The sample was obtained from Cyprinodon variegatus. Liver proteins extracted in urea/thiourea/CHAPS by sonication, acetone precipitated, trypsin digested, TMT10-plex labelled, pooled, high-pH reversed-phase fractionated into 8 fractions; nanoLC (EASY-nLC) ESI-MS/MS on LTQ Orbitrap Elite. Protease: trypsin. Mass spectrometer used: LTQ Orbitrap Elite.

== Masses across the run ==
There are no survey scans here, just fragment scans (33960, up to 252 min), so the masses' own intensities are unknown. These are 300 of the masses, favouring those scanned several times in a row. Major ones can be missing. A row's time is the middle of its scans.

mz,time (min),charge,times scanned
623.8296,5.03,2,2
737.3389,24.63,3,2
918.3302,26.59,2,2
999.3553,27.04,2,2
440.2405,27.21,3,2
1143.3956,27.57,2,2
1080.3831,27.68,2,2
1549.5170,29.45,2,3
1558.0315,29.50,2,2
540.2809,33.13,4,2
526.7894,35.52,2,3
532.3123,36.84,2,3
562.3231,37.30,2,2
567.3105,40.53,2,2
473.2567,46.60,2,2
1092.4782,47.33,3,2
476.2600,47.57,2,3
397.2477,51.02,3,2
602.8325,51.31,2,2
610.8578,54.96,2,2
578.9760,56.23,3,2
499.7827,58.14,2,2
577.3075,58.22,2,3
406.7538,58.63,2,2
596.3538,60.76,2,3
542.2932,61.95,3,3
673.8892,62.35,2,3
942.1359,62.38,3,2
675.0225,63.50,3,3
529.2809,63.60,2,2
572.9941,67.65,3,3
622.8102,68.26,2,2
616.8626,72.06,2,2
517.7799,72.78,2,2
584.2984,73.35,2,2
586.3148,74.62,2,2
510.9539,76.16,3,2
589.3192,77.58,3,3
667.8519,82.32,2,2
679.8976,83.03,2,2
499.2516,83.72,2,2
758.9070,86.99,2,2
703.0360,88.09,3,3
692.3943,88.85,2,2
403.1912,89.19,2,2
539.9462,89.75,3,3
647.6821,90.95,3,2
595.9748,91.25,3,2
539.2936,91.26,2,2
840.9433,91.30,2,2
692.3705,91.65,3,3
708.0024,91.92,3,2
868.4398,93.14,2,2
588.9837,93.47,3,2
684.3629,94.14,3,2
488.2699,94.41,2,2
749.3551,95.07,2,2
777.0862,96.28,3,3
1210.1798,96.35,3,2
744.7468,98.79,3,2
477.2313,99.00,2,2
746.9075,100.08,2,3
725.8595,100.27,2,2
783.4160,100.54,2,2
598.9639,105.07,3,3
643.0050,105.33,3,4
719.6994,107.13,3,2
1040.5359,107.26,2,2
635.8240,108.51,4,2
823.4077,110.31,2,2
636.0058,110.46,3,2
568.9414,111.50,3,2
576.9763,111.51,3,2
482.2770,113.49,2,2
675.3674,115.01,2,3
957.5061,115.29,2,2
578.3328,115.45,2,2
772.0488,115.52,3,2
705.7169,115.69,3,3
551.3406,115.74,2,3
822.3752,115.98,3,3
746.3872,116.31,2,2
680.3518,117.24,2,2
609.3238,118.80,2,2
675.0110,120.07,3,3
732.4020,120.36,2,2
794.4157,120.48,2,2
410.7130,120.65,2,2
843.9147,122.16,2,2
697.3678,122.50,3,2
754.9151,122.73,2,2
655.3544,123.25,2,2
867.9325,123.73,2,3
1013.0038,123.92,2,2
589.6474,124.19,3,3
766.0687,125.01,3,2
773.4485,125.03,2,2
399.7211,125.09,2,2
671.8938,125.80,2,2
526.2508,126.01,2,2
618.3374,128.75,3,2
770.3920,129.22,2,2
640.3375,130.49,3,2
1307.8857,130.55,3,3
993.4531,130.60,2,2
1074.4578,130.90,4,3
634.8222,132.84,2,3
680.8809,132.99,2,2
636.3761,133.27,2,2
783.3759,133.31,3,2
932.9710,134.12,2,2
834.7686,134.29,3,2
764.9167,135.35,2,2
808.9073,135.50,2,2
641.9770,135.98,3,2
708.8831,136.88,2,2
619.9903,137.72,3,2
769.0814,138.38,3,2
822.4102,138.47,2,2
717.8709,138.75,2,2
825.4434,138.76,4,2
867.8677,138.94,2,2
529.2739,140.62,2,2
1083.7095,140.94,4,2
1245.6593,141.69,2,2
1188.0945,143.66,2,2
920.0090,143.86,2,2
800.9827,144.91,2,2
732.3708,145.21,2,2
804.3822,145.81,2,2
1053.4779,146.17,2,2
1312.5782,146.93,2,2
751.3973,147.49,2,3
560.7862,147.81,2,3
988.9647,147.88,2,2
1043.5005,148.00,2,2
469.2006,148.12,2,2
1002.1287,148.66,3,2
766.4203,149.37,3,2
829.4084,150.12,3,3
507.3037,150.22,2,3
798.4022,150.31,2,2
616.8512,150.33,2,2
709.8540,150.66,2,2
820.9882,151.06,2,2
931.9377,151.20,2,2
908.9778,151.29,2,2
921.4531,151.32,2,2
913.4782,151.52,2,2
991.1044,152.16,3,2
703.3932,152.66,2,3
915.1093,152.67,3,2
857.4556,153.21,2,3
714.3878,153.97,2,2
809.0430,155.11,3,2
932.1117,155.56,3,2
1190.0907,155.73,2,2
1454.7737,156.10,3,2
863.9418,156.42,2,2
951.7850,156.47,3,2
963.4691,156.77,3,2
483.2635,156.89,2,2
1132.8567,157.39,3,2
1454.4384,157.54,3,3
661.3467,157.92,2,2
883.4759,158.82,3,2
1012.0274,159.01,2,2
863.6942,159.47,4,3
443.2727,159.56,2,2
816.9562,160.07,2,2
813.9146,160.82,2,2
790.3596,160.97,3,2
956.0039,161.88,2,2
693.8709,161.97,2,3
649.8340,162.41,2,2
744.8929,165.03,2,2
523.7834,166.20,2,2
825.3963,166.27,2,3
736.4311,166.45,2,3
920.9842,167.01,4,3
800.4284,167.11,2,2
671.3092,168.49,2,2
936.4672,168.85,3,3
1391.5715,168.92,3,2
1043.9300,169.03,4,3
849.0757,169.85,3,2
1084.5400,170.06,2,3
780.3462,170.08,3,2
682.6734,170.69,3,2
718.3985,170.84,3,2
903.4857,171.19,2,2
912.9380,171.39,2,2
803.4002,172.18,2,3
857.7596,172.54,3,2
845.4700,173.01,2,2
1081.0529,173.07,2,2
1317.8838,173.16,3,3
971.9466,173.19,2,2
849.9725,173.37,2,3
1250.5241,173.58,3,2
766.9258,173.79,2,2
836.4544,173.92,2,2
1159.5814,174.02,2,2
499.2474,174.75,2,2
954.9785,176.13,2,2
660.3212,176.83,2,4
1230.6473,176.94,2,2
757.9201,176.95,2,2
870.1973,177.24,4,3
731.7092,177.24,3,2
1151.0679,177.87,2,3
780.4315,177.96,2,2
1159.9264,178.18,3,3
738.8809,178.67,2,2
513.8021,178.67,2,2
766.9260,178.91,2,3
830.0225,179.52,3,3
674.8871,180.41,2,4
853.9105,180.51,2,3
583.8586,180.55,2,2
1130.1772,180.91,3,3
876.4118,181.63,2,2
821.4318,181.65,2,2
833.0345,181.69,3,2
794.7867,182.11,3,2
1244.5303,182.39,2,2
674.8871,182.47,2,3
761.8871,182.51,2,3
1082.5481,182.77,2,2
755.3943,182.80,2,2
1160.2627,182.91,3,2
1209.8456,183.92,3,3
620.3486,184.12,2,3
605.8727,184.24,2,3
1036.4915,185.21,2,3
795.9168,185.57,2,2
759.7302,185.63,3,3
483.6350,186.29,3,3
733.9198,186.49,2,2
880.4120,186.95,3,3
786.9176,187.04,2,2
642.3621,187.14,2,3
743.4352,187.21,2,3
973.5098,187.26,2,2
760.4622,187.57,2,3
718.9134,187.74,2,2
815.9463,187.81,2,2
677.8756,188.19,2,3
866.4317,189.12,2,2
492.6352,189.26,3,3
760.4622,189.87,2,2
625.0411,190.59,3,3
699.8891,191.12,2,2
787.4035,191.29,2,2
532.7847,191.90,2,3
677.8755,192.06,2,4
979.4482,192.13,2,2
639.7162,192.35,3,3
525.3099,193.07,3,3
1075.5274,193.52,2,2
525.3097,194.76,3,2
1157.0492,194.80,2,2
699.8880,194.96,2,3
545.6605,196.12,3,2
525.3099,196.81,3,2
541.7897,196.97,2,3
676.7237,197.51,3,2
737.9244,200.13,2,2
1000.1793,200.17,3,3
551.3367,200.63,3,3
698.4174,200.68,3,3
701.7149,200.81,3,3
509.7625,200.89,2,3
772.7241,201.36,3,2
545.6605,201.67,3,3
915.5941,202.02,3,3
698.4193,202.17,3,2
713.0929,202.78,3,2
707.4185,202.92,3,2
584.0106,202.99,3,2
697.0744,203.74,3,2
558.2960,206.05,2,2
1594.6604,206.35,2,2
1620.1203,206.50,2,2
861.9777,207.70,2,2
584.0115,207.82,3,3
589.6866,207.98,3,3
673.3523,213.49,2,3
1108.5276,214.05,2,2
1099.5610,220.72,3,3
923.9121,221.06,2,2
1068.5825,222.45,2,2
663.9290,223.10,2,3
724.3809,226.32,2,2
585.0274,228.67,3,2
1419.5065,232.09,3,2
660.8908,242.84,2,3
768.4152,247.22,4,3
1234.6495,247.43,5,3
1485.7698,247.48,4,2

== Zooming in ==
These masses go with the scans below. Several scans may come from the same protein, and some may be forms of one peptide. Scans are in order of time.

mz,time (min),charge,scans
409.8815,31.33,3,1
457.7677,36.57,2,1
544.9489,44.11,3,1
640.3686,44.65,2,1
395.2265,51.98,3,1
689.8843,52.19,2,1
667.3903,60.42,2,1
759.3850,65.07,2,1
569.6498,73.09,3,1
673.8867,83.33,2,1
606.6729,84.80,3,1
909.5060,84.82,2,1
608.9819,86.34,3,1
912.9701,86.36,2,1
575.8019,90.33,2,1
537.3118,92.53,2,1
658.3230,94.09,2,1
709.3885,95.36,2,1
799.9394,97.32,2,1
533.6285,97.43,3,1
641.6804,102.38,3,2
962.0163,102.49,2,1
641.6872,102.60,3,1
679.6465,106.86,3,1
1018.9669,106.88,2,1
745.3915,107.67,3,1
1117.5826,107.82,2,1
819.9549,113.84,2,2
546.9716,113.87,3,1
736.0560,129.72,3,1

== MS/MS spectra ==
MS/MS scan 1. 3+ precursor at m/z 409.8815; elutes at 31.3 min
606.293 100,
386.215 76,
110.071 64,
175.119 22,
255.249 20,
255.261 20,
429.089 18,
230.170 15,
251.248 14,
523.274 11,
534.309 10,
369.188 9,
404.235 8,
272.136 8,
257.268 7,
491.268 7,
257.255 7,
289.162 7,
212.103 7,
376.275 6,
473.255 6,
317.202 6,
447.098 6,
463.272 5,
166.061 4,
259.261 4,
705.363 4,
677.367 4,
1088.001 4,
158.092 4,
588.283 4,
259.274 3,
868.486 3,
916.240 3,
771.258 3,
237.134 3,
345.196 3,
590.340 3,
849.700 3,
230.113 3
Assigned peaks: 175.119 y1+ +R; 289.162 y2+ +N; 386.215 y3+ +P; 523.274 y4+ +H; 369.188 y6++ +DV; 317.202 b1+ +(+229.16)-S; 404.235 b2+ +S; 491.268 b3+ +S; 606.293 b4+ +D; 705.363 b5+ +V; 158.092 y1-NH3+; 272.136 y2-NH3+; 473.255 b3-H2O+; 588.283 b4-H2O+; 463.272 a3+; 677.367 a5+; 212.103 internal PN; 237.134 internal VH; 110.071 Imm-H; 230.170 intact tag
Peptide candidates: {"(+229.16)-SSSDVHPNR": "confident, 99%"}

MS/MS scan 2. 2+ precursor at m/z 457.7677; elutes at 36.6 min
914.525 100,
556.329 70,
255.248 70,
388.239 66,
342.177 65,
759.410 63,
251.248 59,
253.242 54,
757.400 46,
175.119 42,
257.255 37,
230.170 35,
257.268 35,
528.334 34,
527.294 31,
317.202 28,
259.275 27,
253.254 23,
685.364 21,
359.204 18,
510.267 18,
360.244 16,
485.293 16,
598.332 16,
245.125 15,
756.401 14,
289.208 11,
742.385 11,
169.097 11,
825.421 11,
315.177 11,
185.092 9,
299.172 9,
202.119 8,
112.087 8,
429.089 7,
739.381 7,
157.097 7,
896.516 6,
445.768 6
Assigned peaks: 175.119 y1+ +R; 359.204 y3+ +PS; 527.294 y5+ +PA; 598.332 y6+ +A; 317.202 b1+ +(+229.16)-S; 388.239 b2+ +A; 485.293 b3+ +P; 556.329 b4+ +A; 245.125 y2-NH3+; 342.177 y3-NH3+; 510.267 y5-NH3+; 289.208 a1+; 360.244 a2+; 528.334 a4+; 914.525 prec+; 112.087 Imm-R-NH3; 230.170 intact tag
Peptide candidates: {"(+229.16)-SAPAPSR": "likely, 70%"}

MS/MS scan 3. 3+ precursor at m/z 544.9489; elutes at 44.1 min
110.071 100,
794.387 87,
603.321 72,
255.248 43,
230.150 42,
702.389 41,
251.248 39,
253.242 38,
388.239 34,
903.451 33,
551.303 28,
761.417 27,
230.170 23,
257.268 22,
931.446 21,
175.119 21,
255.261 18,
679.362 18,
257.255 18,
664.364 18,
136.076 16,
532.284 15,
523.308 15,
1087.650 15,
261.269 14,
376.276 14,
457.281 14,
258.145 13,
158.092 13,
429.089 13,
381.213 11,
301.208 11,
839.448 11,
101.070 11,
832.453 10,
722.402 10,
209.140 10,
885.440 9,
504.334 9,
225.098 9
Assigned peaks: 175.119 y1+ +R; 532.284 y4+ +QTQ; 603.321 y5+ +A; 702.389 y6+ +V; 839.448 y7+ +H; 301.208 b1+ +(+229.16)-A; 388.239 b2+ +S; 551.303 b3+ +Y; 679.362 b4+ +Q; 794.387 b5+ +D; 931.446 b6+ +H; 158.092 y1-NH3+; 523.308 a3+; 903.451 a6+; 101.070 Imm-Q; 110.071 Imm-H; 136.076 Imm-Y; 230.170 intact tag
Peptide candidates: {"(+229.16)-ASYQDHVAQTQR": "confident, 99%"}

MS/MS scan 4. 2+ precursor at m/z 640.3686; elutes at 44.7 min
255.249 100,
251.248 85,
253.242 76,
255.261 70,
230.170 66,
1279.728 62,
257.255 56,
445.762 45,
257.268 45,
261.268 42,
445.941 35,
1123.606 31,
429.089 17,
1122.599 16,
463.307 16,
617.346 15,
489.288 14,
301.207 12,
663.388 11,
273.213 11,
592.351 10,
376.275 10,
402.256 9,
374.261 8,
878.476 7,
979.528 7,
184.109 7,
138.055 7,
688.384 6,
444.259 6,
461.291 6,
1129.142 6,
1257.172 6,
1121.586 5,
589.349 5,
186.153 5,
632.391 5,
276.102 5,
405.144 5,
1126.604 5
Assigned peaks: 376.275 y1+ +K(+229.16); 463.307 y2+ +S; 592.351 y3+ +E; 663.388 y4+ +A; 878.476 y6+ +SQ; 979.528 y7+ +T; 301.207 b1+ +(+229.16)-A; 402.256 b2+ +T; 489.288 b3+ +S; 617.346 b4+ +Q; 688.384 b5+ +A; 273.213 a1+; 374.261 a2+; 461.291 a3+; 589.349 a4+; 1279.728 prec+; 230.170 intact tag
Peptide candidates: {"(+229.16)-ATSQAESK(+229.16)": "confident, 99%"}

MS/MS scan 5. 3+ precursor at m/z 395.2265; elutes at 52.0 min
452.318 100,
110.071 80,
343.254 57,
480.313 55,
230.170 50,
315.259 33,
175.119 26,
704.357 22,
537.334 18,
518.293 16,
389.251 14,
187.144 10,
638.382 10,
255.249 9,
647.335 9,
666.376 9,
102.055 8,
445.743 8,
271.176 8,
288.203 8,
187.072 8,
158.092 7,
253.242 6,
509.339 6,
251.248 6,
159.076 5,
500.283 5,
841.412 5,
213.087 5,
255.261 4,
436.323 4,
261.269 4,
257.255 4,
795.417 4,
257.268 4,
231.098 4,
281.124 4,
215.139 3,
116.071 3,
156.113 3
Assigned peaks: 175.119 y1+ +R; 288.203 y2+ +L; 389.251 y3+ +T; 518.293 y4+ +E; 647.335 y5+ +E; 704.357 y6+ +G; 841.412 y7+ +H; 343.254 b1+ +(+229.16)-L; 480.313 b2+ +H; 537.334 b3+ +G; 666.376 b4+ +E; 795.417 b5+ +E; 158.092 y1-NH3+; 271.176 y2-NH3+; 500.283 y4-H2O+; 315.259 a1+; 452.318 a2+; 509.339 a3+; 638.382 a4+; 159.076 internal GE-CO; 187.072 internal GE; 187.144 internal TL-CO; 213.087 internal ET-H2O; 215.139 internal TL; 231.098 internal ET; 102.055 Imm-E; 110.071 Imm-H; 230.170 intact tag
Peptide candidates: {"(+229.16)-LHGEETLR": "confident, 99%"}

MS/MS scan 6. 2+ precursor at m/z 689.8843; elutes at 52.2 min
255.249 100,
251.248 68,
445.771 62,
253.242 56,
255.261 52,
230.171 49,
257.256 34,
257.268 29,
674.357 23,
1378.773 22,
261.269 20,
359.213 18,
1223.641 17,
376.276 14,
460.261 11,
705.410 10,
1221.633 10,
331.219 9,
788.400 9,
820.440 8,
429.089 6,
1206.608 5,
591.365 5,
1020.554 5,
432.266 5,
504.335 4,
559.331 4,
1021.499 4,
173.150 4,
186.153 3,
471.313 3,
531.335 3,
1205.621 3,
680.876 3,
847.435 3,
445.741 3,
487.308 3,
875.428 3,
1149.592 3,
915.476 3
Assigned peaks: 376.276 y1+ +K(+229.16); 504.335 y2+ +Q; 591.365 y3+ +S; 705.410 y4+ +N; 820.440 y5+ +D; 1020.554 y7+ +TV; 359.213 b1+ +(+229.16)-E; 460.261 b2+ +T; 559.331 b3+ +V; 674.357 b4+ +D; 788.400 b5+ +N; 875.428 b6+ +S; 487.308 y2-NH3+; 331.219 a1+; 432.266 a2+; 531.335 a3+; 847.435 a6+; 680.876 prec-H2O++; 230.171 intact tag
Peptide candidates: {"(+229.16)-ETVDNSQK(+229.16)": "confident, 99%"}

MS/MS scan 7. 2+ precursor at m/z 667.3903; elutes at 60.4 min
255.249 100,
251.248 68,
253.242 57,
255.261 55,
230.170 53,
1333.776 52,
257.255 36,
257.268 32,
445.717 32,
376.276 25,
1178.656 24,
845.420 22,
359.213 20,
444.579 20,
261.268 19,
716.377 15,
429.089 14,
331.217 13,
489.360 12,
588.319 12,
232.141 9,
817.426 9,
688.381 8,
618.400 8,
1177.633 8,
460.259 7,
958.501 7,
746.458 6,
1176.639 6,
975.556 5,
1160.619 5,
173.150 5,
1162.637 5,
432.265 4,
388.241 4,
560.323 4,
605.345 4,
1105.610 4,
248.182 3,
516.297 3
Assigned peaks: 376.276 y1+ +K(+229.16); 489.360 y2+ +I; 618.400 y3+ +E; 746.458 y4+ +Q; 359.213 b1+ +(+229.16)-E; 460.259 b2+ +T; 588.319 b3+ +Q; 716.377 b4+ +Q; 845.420 b5+ +E; 958.501 b6+ +I; 331.217 a1+; 432.265 a2+; 560.323 a3+; 688.381 a4+; 817.426 a5+; 1333.776 prec+; 230.170 intact tag
Peptide candidates: {"(+229.16)-ETQQEIK(+229.16)": "probable, 95%"}

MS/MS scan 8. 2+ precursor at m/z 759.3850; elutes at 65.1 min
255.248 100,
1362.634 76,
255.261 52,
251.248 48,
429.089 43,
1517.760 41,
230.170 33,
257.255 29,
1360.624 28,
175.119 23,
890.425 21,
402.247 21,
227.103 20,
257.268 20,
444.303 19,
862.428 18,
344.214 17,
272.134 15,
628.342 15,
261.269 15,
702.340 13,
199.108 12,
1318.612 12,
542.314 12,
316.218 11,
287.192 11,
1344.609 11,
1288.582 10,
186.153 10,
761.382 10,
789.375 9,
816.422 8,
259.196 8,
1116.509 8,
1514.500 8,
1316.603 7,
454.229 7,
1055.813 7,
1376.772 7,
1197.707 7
Assigned peaks: 175.119 y1+ +R; 402.247 y3+ +LN; 628.342 y5+ +PE; 816.422 y7+ +ST; 287.192 b1+ +(+229.16)-G; 344.214 b2+ +G; 542.314 b4+ +PT; 702.340 b5+ +C(+57.02); 789.375 b6+ +S; 890.425 b7+ +T; 272.134 y2-NH3+; 259.196 a1+; 316.218 a2+; 761.382 a6+; 862.428 a7+; 1517.760 prec+; 454.229 internal PELN; 230.170 intact tag
Peptide candidates: {"(+229.16)-GGPTC(+57.02)STPELNR": "confident, 99%"}

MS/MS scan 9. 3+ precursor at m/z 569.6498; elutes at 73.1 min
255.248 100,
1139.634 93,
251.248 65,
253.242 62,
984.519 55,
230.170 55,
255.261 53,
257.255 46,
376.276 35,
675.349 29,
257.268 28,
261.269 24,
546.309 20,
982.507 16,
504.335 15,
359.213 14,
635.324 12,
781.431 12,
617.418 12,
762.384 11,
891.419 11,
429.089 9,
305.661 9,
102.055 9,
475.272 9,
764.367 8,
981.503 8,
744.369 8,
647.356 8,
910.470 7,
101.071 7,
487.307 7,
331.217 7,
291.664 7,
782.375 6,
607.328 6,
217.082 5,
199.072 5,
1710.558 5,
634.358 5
Assigned peaks: 376.276 y1+ +K(+229.16); 504.335 y2+ +Q; 617.418 y3+ +L; 475.272 b3+ +(+229.16)-ASS; 546.309 b4+ +A; 675.349 b5+ +E; 762.384 b6+ +S; 891.419 b7+ +E; 487.307 y2-NH3+; 744.369 b6-H2O+; 647.356 a5+; 101.071 Imm-Q; 102.055 Imm-E; 230.170 intact tag
Peptide candidates: {"(+229.16)-ASSAESEQALQK(+229.16)": "confident, 99%"}

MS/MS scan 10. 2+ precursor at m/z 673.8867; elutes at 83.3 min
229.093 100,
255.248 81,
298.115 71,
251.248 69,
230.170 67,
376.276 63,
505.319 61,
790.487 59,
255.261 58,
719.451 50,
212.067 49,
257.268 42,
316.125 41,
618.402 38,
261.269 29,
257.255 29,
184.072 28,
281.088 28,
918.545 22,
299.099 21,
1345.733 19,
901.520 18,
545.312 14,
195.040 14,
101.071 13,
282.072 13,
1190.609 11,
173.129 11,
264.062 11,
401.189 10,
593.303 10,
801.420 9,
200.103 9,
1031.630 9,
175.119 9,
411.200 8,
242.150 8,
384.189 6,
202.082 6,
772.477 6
Assigned peaks: 376.276 y1+ +K(+229.16); 505.319 y2+ +E; 618.402 y3+ +L; 719.451 y4+ +T; 790.487 y5+ +A; 918.545 y6+ +Q; 1031.630 y7+ +L; 229.093 b2+ +NN; 316.125 b3+ +S; 772.477 y5-H2O+; 901.520 y6-NH3+; 212.067 b2-NH3+; 298.115 b3-H2O+; 299.099 b3-NH3+; 411.200 b4-H2O+; 184.072 internal NS-H2O; 200.103 internal QA; 202.082 internal NS; 242.150 internal LQ; 101.071 Imm-Q; 230.170 intact tag
Peptide candidates: {"NNSLQATLEK(+229.16)": "probable, 90%"}

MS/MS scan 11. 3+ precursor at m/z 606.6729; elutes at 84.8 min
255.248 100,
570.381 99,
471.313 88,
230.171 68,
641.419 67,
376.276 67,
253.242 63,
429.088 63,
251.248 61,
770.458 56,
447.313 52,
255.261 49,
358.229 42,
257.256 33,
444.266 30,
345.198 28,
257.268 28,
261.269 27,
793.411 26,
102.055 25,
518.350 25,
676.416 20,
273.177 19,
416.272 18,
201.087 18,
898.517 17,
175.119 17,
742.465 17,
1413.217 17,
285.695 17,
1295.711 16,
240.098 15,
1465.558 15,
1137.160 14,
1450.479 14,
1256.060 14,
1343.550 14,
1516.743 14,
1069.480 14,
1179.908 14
Assigned peaks: 376.276 y1+ +K(+229.16); 447.313 y2+ +A; 518.350 y3+ +A; 676.416 y5+ +AS; 358.229 b1+ +(+229.16)-Q; 471.313 b2+ +L; 570.381 b3+ +V; 641.419 b4+ +A; 770.458 b5+ +E; 898.517 b6+ +Q; 742.465 a5+; 102.055 Imm-E; 230.171 intact tag
Peptide candidates: {"(+229.16)-QLVAEQEDASAAK(+229.16)": "confident, 99%"}

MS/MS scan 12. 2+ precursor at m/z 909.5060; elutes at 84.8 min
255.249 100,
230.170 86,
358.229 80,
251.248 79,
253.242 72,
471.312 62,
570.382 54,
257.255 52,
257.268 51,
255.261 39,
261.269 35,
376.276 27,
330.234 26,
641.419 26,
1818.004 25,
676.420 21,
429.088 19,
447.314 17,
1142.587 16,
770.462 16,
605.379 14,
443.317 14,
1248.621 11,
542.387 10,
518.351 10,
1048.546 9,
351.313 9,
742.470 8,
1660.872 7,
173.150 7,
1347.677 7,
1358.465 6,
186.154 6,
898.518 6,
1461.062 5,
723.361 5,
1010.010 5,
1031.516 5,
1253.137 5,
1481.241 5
Same neutral mass as scan 11, at another charge and at about the same time. The peaks in common include scan 11's b3+, b4+, b5+, b6+, y1+, y2+, y3+ and y5+.
Assigned peaks: 376.276 y1+ +K(+229.16); 447.314 y2+ +A; 518.351 y3+ +A; 605.379 y4+ +S; 676.420 y5+ +A; 1048.546 y8+ +QED; 1248.621 y10+ +AE; 358.229 b1+ +(+229.16)-Q; 471.312 b2+ +L; 570.382 b3+ +V; 641.419 b4+ +A; 770.462 b5+ +E; 898.518 b6+ +Q; 1142.587 b8+ +ED; 1031.516 y8-NH3+; 330.234 a1+; 443.317 a2+; 542.387 a3+; 742.470 a5+; 1818.004 prec+; 230.170 intact tag
Peptide candidates: {"(+229.16)-QLVAEQEDASAAK(+229.16)": "confident, 99%"}

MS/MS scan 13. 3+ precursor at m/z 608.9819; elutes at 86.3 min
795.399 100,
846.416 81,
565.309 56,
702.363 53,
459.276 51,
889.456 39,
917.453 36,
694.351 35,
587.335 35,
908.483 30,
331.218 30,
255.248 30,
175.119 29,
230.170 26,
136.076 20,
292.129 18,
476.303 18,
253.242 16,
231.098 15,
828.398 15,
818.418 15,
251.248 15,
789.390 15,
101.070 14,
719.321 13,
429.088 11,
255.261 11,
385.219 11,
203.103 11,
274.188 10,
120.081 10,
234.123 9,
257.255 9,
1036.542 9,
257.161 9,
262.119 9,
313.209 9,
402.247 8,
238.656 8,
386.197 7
Assigned peaks: 175.119 y1+ +R; 274.188 y2+ +V; 402.247 y3+ +Q; 565.309 y4+ +Y; 694.351 y5+ +E; 795.399 y6+ +T; 908.483 y7+ +L; 1036.542 y9+ +GA; 331.218 b1+ +(+229.16)-T; 459.276 b2+ +Q; 587.335 b3+ +Q; 702.363 b4+ +D; 789.390 b5+ +S; 846.416 b6+ +G; 917.453 b7+ +A; 257.161 y2-NH3+; 385.219 y3-NH3+; 828.398 b6-H2O+; 818.418 a6+; 889.456 a7+; 203.103 internal TE-CO; 231.098 internal TE; 292.129 internal YQ; 101.070 Imm-Q; 136.076 Imm-Y; 230.170 intact tag
Peptide candidates: {"(+229.16)-TQQDSGALTEYQVR": "confident, 99%"}

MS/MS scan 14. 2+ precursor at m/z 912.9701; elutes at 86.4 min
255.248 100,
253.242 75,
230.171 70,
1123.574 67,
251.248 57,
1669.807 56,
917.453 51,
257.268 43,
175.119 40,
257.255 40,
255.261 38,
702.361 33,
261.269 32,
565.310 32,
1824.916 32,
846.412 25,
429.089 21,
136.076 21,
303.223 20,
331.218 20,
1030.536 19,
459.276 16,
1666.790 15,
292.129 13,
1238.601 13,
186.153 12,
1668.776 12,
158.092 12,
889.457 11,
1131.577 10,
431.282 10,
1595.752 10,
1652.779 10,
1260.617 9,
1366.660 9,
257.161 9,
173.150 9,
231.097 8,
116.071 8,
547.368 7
The same neutral mass as scan 13, in a different charge state and at about the same time. The peaks in common include scan 13's b1+, b2+, b4+, b6+, b7+, y1+ and y4+.
Assigned peaks: 175.119 y1+ +R; 565.310 y4+ +YQV; 1123.574 y10+; 1238.601 y11+ +D; 1366.660 y12+ +Q; 331.218 b1+ +(+229.16)-T; 459.276 b2+ +Q; 702.361 b4+ +QD; 846.412 b6+ +SG; 917.453 b7+ +A; 1030.536 b8+ +L; 1131.577 b9+ +T; 1260.617 b10+ +E; 158.092 y1-NH3+; 257.161 y2-NH3+; 303.223 a1+; 431.282 a2+; 889.457 a7+; 136.076 Imm-Y; 230.171 intact tag
Peptide candidates: {"(+229.16)-TQQDSGALTEYQVR": "confident, 99%"}

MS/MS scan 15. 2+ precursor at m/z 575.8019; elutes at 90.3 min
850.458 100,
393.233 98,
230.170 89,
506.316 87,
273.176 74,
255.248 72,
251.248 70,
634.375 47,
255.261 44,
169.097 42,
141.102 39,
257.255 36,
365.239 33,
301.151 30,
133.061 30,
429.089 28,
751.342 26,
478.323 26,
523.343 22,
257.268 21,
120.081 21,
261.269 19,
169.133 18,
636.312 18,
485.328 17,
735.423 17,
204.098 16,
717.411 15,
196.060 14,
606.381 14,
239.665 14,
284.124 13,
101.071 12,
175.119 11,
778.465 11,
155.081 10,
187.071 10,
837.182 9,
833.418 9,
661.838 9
Assigned peaks: 133.061 y1+ +N; 204.098 y2+ +A; 301.151 y3+ +P; 393.233 b1+ +(+229.16)-Y; 506.316 b2+ +I; 634.375 b3+ +Q; 735.423 b4+ +T; 850.458 b5+ +D; 187.071 y2-NH3+; 284.124 y3-NH3+; 717.411 b4-H2O+; 833.418 b5-NH3+; 365.239 a1+; 478.323 a2+; 606.381 a3+; 141.102 internal PA-CO; 169.097 internal PA; 101.071 Imm-Q; 230.170 intact tag
Peptide candidates: {"(+229.16)-YIQTDPAN": "confident, 99%"}

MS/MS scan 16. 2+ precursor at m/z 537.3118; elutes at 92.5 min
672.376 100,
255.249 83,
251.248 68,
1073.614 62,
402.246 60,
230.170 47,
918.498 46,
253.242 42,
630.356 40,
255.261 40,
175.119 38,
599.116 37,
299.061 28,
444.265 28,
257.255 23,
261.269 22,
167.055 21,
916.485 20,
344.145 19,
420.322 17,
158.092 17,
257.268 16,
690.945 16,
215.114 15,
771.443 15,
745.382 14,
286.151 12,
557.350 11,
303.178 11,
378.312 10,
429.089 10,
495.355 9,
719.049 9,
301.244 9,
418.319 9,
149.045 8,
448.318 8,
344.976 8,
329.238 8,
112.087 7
Assigned peaks: 175.119 y1+ +R; 303.178 y3+ +AG; 402.246 y4+ +V; 630.356 y6+ +LD; 745.382 y7+ +D; 329.238 b1+ +(+229.16)-V; 444.265 b2+ +D; 557.350 b3+ +L; 672.376 b4+ +D; 771.443 b5+ +V; 158.092 y1-NH3+; 215.114 y2-NH3+; 286.151 y3-NH3+; 301.244 a1+; 1073.614 prec+; 344.145 internal DLD; 112.087 Imm-R-NH3; 230.170 intact tag
Peptide candidates: {"(+229.16)-VDLDVAGR": "confident, 99%"}

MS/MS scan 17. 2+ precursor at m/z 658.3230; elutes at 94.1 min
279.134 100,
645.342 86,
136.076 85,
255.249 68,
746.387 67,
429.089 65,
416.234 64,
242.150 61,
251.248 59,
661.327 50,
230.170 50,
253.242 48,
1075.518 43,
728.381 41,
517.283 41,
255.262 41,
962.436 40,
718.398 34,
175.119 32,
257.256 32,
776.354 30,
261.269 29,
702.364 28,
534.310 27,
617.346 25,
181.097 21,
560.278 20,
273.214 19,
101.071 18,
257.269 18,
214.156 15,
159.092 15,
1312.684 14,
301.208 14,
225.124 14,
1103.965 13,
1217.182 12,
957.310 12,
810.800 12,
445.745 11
Assigned peaks: 279.134 y2+ +PY; 301.208 b1+ +(+229.16)-A; 416.234 b2+ +D; 517.283 b3+ +T; 645.342 b4+ +Q; 746.387 b5+ +T; 728.381 b5-H2O+; 273.214 a1+; 617.346 a4+; 718.398 a5+; 101.071 Imm-Q; 136.076 Imm-Y; 230.170 intact tag
Peptide candidates: {"(+229.16)-ADTQTYQPY": "confident, 99%"}

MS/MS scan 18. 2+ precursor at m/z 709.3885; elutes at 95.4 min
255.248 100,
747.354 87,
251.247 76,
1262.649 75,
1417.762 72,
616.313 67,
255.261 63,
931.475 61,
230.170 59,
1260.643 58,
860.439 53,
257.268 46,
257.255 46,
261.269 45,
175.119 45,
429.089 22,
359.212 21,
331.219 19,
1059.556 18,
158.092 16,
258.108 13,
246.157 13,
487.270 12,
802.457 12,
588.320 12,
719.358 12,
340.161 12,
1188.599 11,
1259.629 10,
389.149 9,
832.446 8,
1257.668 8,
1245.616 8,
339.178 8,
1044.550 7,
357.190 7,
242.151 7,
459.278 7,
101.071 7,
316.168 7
Assigned peaks: 175.119 y1+ +R; 246.157 y2+ +A; 802.457 y7+; 1059.556 y9+ +QE; 359.212 b1+ +(+229.16)-E; 487.270 b2+ +Q; 616.313 b3+ +E; 747.354 b4+ +M; 860.439 b5+ +I; 931.475 b6+ +A; 1044.550 b7+ +L; 158.092 y1-NH3+; 357.190 y3-NH3+; 331.219 a1+; 459.278 a2+; 588.320 a3+; 719.358 a4+; 832.446 a5+; 1417.762 prec+; 316.168 internal MIA; 389.149 internal QEM; 101.071 Imm-Q; 230.170 intact tag
Peptide candidates: {"(+229.16)-EQEMIALQAR": "confident, 99%"}

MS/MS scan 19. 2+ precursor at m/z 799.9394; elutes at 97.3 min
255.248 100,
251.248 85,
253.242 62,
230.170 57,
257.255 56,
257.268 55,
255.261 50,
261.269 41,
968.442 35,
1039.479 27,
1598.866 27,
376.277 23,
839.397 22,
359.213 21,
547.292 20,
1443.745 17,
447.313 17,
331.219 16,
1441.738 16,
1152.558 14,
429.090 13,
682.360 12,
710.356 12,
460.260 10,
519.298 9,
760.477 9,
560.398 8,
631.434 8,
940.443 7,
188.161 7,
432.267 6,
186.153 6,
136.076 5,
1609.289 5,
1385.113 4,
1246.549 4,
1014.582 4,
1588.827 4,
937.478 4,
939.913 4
Assigned peaks: 376.277 y1+ +K(+229.16); 447.313 y2+ +A; 560.398 y3+ +L; 631.434 y4+ +A; 760.477 y5+ +E; 359.213 b1+ +(+229.16)-E; 460.260 b2+ +T; 547.292 b3+ +S; 710.356 b4+ +Y; 839.397 b5+ +E; 968.442 b6+ +E; 1039.479 b7+ +A; 1152.558 b8+ +L; 331.219 a1+; 432.267 a2+; 519.298 a3+; 682.360 a4+; 940.443 a6+; 1598.866 prec+; 136.076 Imm-Y; 230.170 intact tag
Peptide candidates: {"(+229.16)-ETSYEEALAK(+229.16)": "confident, 99%"}

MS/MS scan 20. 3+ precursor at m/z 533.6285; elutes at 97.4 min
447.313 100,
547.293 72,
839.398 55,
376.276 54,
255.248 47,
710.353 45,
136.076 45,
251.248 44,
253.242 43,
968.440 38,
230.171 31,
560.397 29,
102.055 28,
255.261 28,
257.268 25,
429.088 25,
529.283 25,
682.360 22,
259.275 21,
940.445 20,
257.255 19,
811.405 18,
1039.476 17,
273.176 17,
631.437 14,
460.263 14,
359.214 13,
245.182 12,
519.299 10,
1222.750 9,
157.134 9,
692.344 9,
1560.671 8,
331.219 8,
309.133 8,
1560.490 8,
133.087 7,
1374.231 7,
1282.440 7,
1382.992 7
The same neutral mass as scan 19, in a different charge state and at about the same time. Recurring here: that scan's b4+, b5+, b6+, b7+, y1+, y2+, y3+ and y4+.
Assigned peaks: 376.276 y1+ +K(+229.16); 447.313 y2+ +A; 560.397 y3+ +L; 631.437 y4+ +A; 359.214 b1+ +(+229.16)-E; 460.263 b2+ +T; 547.293 b3+ +S; 710.353 b4+ +Y; 839.398 b5+ +E; 968.440 b6+ +E; 1039.476 b7+ +A; 529.283 b3-H2O+; 692.344 b4-H2O+; 331.219 a1+; 519.299 a3+; 682.360 a4+; 811.405 a5+; 940.445 a6+; 102.055 Imm-E; 136.076 Imm-Y; 230.171 intact tag
Peptide candidates: {"(+229.16)-ETSYEEALAK(+229.16)": "confident, 99%"}

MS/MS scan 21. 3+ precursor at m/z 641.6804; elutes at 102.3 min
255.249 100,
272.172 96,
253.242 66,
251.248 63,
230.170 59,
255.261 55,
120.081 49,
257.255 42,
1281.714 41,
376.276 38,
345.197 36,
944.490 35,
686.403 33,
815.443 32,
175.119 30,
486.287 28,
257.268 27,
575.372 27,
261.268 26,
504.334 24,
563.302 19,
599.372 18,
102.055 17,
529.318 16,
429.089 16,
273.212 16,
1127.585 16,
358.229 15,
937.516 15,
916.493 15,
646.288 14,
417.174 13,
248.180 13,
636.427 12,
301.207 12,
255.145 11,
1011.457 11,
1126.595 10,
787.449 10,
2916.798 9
Assigned peaks: 376.276 y1+ +K(+229.16); 504.334 y2+ +Q; 575.372 y3+ +A; 358.229 b1+ +(+229.16)-Q; 486.287 b2+ +Q; 599.372 b3+ +L; 686.403 b4+ +S; 815.443 b5+ +E; 944.490 b6+ +E; 787.449 a5+; 916.493 a6+; 102.055 Imm-E; 120.081 Imm-F; 230.170 intact tag
Peptide candidates: {"(+229.16)-QQLSEEFEQAQK(+229.16)": "confident, 99%"}

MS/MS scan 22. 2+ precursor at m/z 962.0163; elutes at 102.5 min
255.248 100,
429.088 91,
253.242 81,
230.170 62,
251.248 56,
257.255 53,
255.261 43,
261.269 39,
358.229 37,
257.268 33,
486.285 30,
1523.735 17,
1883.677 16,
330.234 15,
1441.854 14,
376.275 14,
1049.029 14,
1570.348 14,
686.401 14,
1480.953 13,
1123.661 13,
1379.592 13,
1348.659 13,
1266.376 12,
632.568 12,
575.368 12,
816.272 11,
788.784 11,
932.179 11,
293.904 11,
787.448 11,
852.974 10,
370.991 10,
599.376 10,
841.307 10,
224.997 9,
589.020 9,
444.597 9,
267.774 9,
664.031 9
Same neutral mass as scan 21, at another charge and at about the same time. The peaks in common include that scan's b1+, b2+, b3+, b4+, y1+ and y3+.
Assigned peaks: 376.275 y1+ +K(+229.16); 575.368 y3+ +AQ; 358.229 b1+ +(+229.16)-Q; 486.285 b2+ +Q; 599.376 b3+ +L; 686.401 b4+ +S; 1348.659 b9+; 330.234 a1+; 230.170 intact tag
Peptide candidates: {"(+229.16)-QQLSEEFEQAQK(+229.16)": "probable, 90%"}

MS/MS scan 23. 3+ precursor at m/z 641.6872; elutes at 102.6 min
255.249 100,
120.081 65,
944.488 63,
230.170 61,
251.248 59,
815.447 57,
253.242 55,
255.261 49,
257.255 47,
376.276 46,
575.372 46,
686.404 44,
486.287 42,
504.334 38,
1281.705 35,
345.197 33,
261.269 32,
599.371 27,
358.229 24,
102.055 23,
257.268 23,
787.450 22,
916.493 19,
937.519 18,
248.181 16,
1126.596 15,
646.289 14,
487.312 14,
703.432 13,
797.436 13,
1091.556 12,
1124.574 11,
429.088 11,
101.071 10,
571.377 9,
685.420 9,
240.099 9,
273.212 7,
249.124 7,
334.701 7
The same precursor as scan 21 and at about the same time. Recurring here: scan 21's b2+, b3+, b4+, b5+, b6+, y1+, y2+ and y3+.
Assigned peaks: 376.276 y1+ +K(+229.16); 504.334 y2+ +Q; 575.372 y3+ +A; 703.432 y4+ +Q; 358.229 b1+ +(+229.16)-Q; 486.287 b2+ +Q; 599.371 b3+ +L; 686.404 b4+ +S; 815.447 b5+ +E; 944.488 b6+ +E; 1091.556 b7+ +F; 487.312 y2-NH3+; 685.420 y4-H2O+; 797.436 b5-H2O+; 571.377 a3+; 787.450 a5+; 916.493 a6+; 101.071 Imm-Q; 102.055 Imm-E; 120.081 Imm-F; 230.170 intact tag
Peptide candidates: {"(+229.16)-QQLSEEFEQAQK(+229.16)": "probable, 90%"}

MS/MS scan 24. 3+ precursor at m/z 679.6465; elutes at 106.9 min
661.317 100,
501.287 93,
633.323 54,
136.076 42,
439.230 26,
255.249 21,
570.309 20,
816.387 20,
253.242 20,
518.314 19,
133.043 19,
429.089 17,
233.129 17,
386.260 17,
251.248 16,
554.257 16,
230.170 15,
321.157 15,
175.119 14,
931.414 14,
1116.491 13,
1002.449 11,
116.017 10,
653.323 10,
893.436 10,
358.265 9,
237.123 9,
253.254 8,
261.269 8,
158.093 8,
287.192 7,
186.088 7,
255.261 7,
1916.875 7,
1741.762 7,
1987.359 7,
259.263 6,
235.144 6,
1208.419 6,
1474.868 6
Assigned peaks: 175.119 y1+ +R; 439.230 y3+ +TY; 554.257 y4+ +D; 653.323 y5+ +V; 816.387 y6+ +Y; 931.414 y7+ +D; 1002.449 y8+ +A; 1116.491 y9+ +N; 287.192 b1+ +(+229.16)-G; 386.260 b2+ +V; 501.287 b3+ +D; 661.317 b4+ +C(+57.02); 158.093 y1-NH3+; 321.157 y2-NH3+; 358.265 a2+; 633.323 a4+; 186.088 internal NA; 133.043 Imm-C(cam); 136.076 Imm-Y; 230.170 intact tag
Peptide candidates: {"(+229.16)-GVDC(+57.02)PYNADYVDTYR": "confident, 99%"}

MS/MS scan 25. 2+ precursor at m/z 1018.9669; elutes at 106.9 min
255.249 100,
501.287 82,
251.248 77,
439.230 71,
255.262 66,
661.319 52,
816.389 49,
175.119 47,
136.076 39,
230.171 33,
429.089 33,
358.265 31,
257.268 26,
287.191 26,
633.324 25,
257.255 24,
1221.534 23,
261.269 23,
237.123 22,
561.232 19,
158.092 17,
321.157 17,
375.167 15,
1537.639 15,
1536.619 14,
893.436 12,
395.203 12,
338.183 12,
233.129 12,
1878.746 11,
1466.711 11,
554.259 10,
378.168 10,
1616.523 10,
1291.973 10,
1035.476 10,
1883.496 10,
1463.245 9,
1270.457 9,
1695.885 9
Same neutral mass as scan 24, in a different charge state and at about the same time. The peaks in common include that scan's b1+, b3+, b4+, y1+, y3+, y4+ and y6+.
Assigned peaks: 175.119 y1+ +R; 338.183 y2+ +Y; 439.230 y3+ +T; 554.259 y4+ +D; 816.389 y6+ +YV; 287.191 b1+ +(+229.16)-G; 501.287 b3+ +VD; 661.319 b4+ +C(+57.02); 1035.476 b7+ +PYN; 1221.534 b9+ +AD; 158.092 y1-NH3+; 321.157 y2-NH3+; 358.265 a2+; 633.324 a4+; 375.167 internal PYN; 378.168 internal DYV; 561.232 internal PYNAD; 136.076 Imm-Y; 230.171 intact tag
Peptide candidates: {"(+229.16)-GVDC(+57.02)PYNADYVDTYR": "confident, 99%"}

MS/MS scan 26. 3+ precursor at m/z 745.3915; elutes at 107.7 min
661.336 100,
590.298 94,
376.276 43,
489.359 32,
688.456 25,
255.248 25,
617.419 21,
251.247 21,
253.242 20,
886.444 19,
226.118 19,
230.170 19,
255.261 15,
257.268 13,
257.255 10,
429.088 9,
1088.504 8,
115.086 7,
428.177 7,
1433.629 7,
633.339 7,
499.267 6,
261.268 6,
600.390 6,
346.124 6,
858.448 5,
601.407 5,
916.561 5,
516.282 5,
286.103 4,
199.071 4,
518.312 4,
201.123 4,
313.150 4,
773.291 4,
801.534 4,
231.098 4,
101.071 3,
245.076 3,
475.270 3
Assigned peaks: 376.276 y1+ +K(+229.16); 489.359 y2+ +L; 617.419 y3+ +Q; 688.456 y4+ +A; 801.534 y5+ +L; 916.561 y6+ +D; 475.270 b3+ +(+229.16)-ASS; 590.298 b4+ +D; 661.336 b5+ +A; 886.444 b7+ +PQ; 1088.504 b9+ +SD; 1433.629 b12+ +TED; 600.390 y3-NH3+; 633.339 a5+; 858.448 a7+; 226.118 internal PQ; 231.098 internal TE; 245.076 internal ED; 313.150 internal PQS; 346.124 internal DTE; 428.177 internal PQSD; 101.071 Imm-Q; 230.170 intact tag
Peptide candidates: {"(+229.16)-ASSDAPQSDTEDLAQLK(+229.16)": "confident, 99%"}

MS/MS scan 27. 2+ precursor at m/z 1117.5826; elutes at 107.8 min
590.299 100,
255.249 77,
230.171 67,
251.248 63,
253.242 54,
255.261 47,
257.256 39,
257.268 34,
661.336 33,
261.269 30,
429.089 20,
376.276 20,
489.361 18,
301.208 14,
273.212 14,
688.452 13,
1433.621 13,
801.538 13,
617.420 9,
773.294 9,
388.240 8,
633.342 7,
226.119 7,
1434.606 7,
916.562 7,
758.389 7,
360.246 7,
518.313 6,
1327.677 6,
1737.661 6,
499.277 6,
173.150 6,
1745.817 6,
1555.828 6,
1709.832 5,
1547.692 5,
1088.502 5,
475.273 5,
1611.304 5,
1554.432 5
The same neutral mass as scan 26, at another charge and at about the same time. Shared peaks include that scan's b9+, b12+, y1+, y2+, y3+, y4+, y5+ and y6+.
Assigned peaks: 376.276 y1+ +K(+229.16); 489.361 y2+ +L; 617.420 y3+ +Q; 688.452 y4+ +A; 801.538 y5+ +L; 916.562 y6+ +D; 301.208 b1+ +(+229.16)-A; 388.240 b2+ +S; 475.273 b3+ +S; 590.299 b4+ +D; 661.336 b5+ +A; 758.389 b6+ +P; 1088.502 b9+ +QSD; 1433.621 b12+ +TED; 1745.817 b15+ +LAQ; 1555.828 y12-H2O+; 273.212 a1+; 360.246 a2+; 633.342 a5+; 230.171 intact tag
Peptide candidates: {"(+229.16)-ASSDAPQSDTEDLAQLK(+229.16)": "confident, 99%"}

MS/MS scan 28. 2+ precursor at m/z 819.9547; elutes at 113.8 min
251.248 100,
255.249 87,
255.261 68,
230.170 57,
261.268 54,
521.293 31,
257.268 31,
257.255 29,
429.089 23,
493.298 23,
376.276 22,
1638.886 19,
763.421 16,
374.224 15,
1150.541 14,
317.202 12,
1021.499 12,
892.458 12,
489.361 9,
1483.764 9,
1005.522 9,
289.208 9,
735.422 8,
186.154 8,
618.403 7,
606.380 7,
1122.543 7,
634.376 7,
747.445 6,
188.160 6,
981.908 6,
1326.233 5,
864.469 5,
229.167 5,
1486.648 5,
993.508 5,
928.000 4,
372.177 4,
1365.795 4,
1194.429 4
Assigned peaks: 376.276 y1+ +K(+229.16); 489.361 y2+ +L; 618.403 y3+ +E; 747.445 y4+ +E; 1005.522 y6+ +EE; 317.202 b1+ +(+229.16)-S; 374.224 b2+ +G; 521.293 b3+ +F; 634.376 b4+ +I; 763.421 b5+ +E; 892.458 b6+ +E; 1021.499 b7+ +E; 1150.541 b8+ +E; 289.208 a1+; 493.298 a3+; 606.380 a4+; 735.422 a5+; 864.469 a6+; 993.508 a7+; 372.177 internal IEE; 230.170 intact tag
Peptide candidates: {"(+229.16)-SGFIEEEELK(+229.16)": "confident, 99%"}

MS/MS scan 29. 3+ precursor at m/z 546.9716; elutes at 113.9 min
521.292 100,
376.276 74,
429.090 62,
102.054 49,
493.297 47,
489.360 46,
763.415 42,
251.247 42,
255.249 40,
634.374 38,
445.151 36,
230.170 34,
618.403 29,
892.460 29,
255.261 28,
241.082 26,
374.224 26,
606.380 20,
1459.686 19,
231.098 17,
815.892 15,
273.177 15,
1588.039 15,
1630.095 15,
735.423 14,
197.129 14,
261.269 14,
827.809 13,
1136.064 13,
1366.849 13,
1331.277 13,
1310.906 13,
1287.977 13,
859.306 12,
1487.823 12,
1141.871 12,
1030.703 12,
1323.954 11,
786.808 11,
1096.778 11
Same neutral mass as scan 28, at another charge and at about the same time. Shared peaks include scan 28's b2+, b3+, b4+, b5+, b6+, y1+, y2+ and y3+.
Assigned peaks: 376.276 y1+ +K(+229.16); 489.360 y2+ +L; 618.403 y3+ +E; 374.224 b2+ +(+229.16)-SG; 521.292 b3+ +F; 634.374 b4+ +I; 763.415 b5+ +E; 892.460 b6+ +E; 493.297 a3+; 606.380 a4+; 735.423 a5+; 102.054 Imm-E; 230.170 intact tag
Peptide candidates: {"(+229.16)-SGFIEEEELK(+229.16)": "confident, 99%"}

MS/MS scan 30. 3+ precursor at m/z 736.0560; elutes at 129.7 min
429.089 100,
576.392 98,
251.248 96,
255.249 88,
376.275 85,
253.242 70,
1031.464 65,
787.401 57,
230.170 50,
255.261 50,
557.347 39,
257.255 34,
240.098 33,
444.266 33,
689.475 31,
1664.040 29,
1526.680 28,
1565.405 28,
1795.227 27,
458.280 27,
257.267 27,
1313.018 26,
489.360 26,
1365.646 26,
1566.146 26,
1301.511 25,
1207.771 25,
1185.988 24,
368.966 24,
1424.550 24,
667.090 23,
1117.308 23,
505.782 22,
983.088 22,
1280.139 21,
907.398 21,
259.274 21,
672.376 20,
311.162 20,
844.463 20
Assigned peaks: 376.275 y1+ +K(+229.16); 489.360 y2+ +L; 576.392 y3+ +S; 689.475 y4+ +L; 444.266 b2+ +(+229.16)-VD; 557.347 b3+ +L; 672.376 b4+ +D; 787.401 b5+ +D; 1031.464 b7+ +ED; 230.170 intact tag
Peptide candidates: {"(+229.16)-VDLDDEDTEQQLSLK(+229.16)": "confident, 99%"}

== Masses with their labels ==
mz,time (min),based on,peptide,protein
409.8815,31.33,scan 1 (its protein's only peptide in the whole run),(+229.16)-SSSDVHPNR,Acyl-CoA dehydrogenase family member 11 (A0A3Q2DNG6) (rests on one peptide)
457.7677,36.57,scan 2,(+229.16)-SAPAPSR (uncertain),"Ribosome binding protein 1a (A0A3Q2ECP7), if the peptide is right"
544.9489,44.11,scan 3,(+229.16)-ASYQDHVAQTQR,Ribosome binding protein 1a (A0A3Q2ECP7)
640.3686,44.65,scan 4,(+229.16)-ATSQAESK(+229.16),Ribosome binding protein 1a (A0A3Q2ECP7)
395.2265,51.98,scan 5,(+229.16)-LHGEETLR,Ribosome binding protein 1a (A0A3Q2ECP7)
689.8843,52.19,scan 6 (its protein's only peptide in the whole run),(+229.16)-ETVDNSQK(+229.16),Tyrosine 3-monooxygenase/tryptophan 5-monooxygenase activation protein beta (A0A3Q2DUI8) (rests on one peptide)
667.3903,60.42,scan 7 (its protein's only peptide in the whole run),(+229.16)-ETQQEIK(+229.16),Thimet oligopeptidase (A0A3Q2CY70) (rests on one peptide)
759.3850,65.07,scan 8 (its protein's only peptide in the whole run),(+229.16)-GGPTC(+57.02)STPELNR,Dihydroxyacetone phosphate acyltransferase-like (A0A3Q2EI18) (rests on one peptide)
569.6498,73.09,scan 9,(+229.16)-ASSAESEQALQK(+229.16),Ribosome binding protein 1a (A0A3Q2ECP7)
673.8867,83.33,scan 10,NNSLQATLEK(+229.16),Ribosome binding protein 1a (A0A3Q2ECP7)
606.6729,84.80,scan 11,(+229.16)-QLVAEQEDASAAK(+229.16),Ribosome binding protein 1a (A0A3Q2ECP7)
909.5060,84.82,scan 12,(+229.16)-QLVAEQEDASAAK(+229.16),Ribosome binding protein 1a (A0A3Q2ECP7)
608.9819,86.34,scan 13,(+229.16)-TQQDSGALTEYQVR,Ribosome binding protein 1a (A0A3Q2ECP7)
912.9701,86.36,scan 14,(+229.16)-TQQDSGALTEYQVR,Ribosome binding protein 1a (A0A3Q2ECP7)
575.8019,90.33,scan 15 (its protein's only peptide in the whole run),(+229.16)-YIQTDPAN,Gelsolin (A0A3Q2FZS5) (rests on one peptide)
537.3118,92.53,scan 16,(+229.16)-VDLDVAGR,Amine oxidase (A0A3Q2ECD6)
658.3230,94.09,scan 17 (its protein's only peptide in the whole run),(+229.16)-ADTQTYQPY,Enhancer of rudimentary homolog (A0A3Q2FD26) (rests on one peptide)
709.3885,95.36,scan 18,(+229.16)-EQEMIALQAR,Ribosome binding protein 1a (A0A3Q2ECP7)
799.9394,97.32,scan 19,(+229.16)-ETSYEEALAK(+229.16),Ribosome binding protein 1a (A0A3Q2ECP7)
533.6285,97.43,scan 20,(+229.16)-ETSYEEALAK(+229.16),Ribosome binding protein 1a (A0A3Q2ECP7)
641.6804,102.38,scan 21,(+229.16)-QQLSEEFEQAQK(+229.16),Ribosome binding protein 1a (A0A3Q2ECP7)
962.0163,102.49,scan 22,(+229.16)-QQLSEEFEQAQK(+229.16),Ribosome binding protein 1a (A0A3Q2ECP7)
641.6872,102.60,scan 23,(+229.16)-QQLSEEFEQAQK(+229.16),Ribosome binding protein 1a (A0A3Q2ECP7)
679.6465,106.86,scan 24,(+229.16)-GVDC(+57.02)PYNADYVDTYR,Amine oxidase (A0A3Q2ECD6)
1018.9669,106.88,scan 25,(+229.16)-GVDC(+57.02)PYNADYVDTYR,Amine oxidase (A0A3Q2ECD6)
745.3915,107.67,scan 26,(+229.16)-ASSDAPQSDTEDLAQLK(+229.16),Ribosome binding protein 1a (A0A3Q2ECP7)
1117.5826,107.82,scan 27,(+229.16)-ASSDAPQSDTEDLAQLK(+229.16),Ribosome binding protein 1a (A0A3Q2ECP7)
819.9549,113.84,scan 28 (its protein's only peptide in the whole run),(+229.16)-SGFIEEEELK(+229.16),Parvalbumin (A0A3Q2D059) (rests on one peptide)
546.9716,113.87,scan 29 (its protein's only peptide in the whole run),(+229.16)-SGFIEEEELK(+229.16),Parvalbumin (A0A3Q2D059) (rests on one peptide)
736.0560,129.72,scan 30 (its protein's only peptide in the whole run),(+229.16)-VDLDDEDTEQQLSLK(+229.16),Nucleophosmin (A0A3Q2E6E7) (rests on one peptide)

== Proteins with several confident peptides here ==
- Scans 3, 4, 5, 9, 10, 11, 12, 13, 14, 18, 19, 20, 21, 22, 23, 26 and 27: 11 peptides of Ribosome binding protein 1a (A0A3Q2ECP7). These scans cover residues 35-44, 404-416, 448-457, 460-471, 508-515, 567-578, 594-617, 1018-1037 and 1051-1067 of its 1127 residues. Scan 2 may belong here too.
- Scans 16, 24 and 25: 2 peptides of Amine oxidase (A0A3Q2ECD6). These scans cover residues 392-406 and 519-526 of its 620 residues.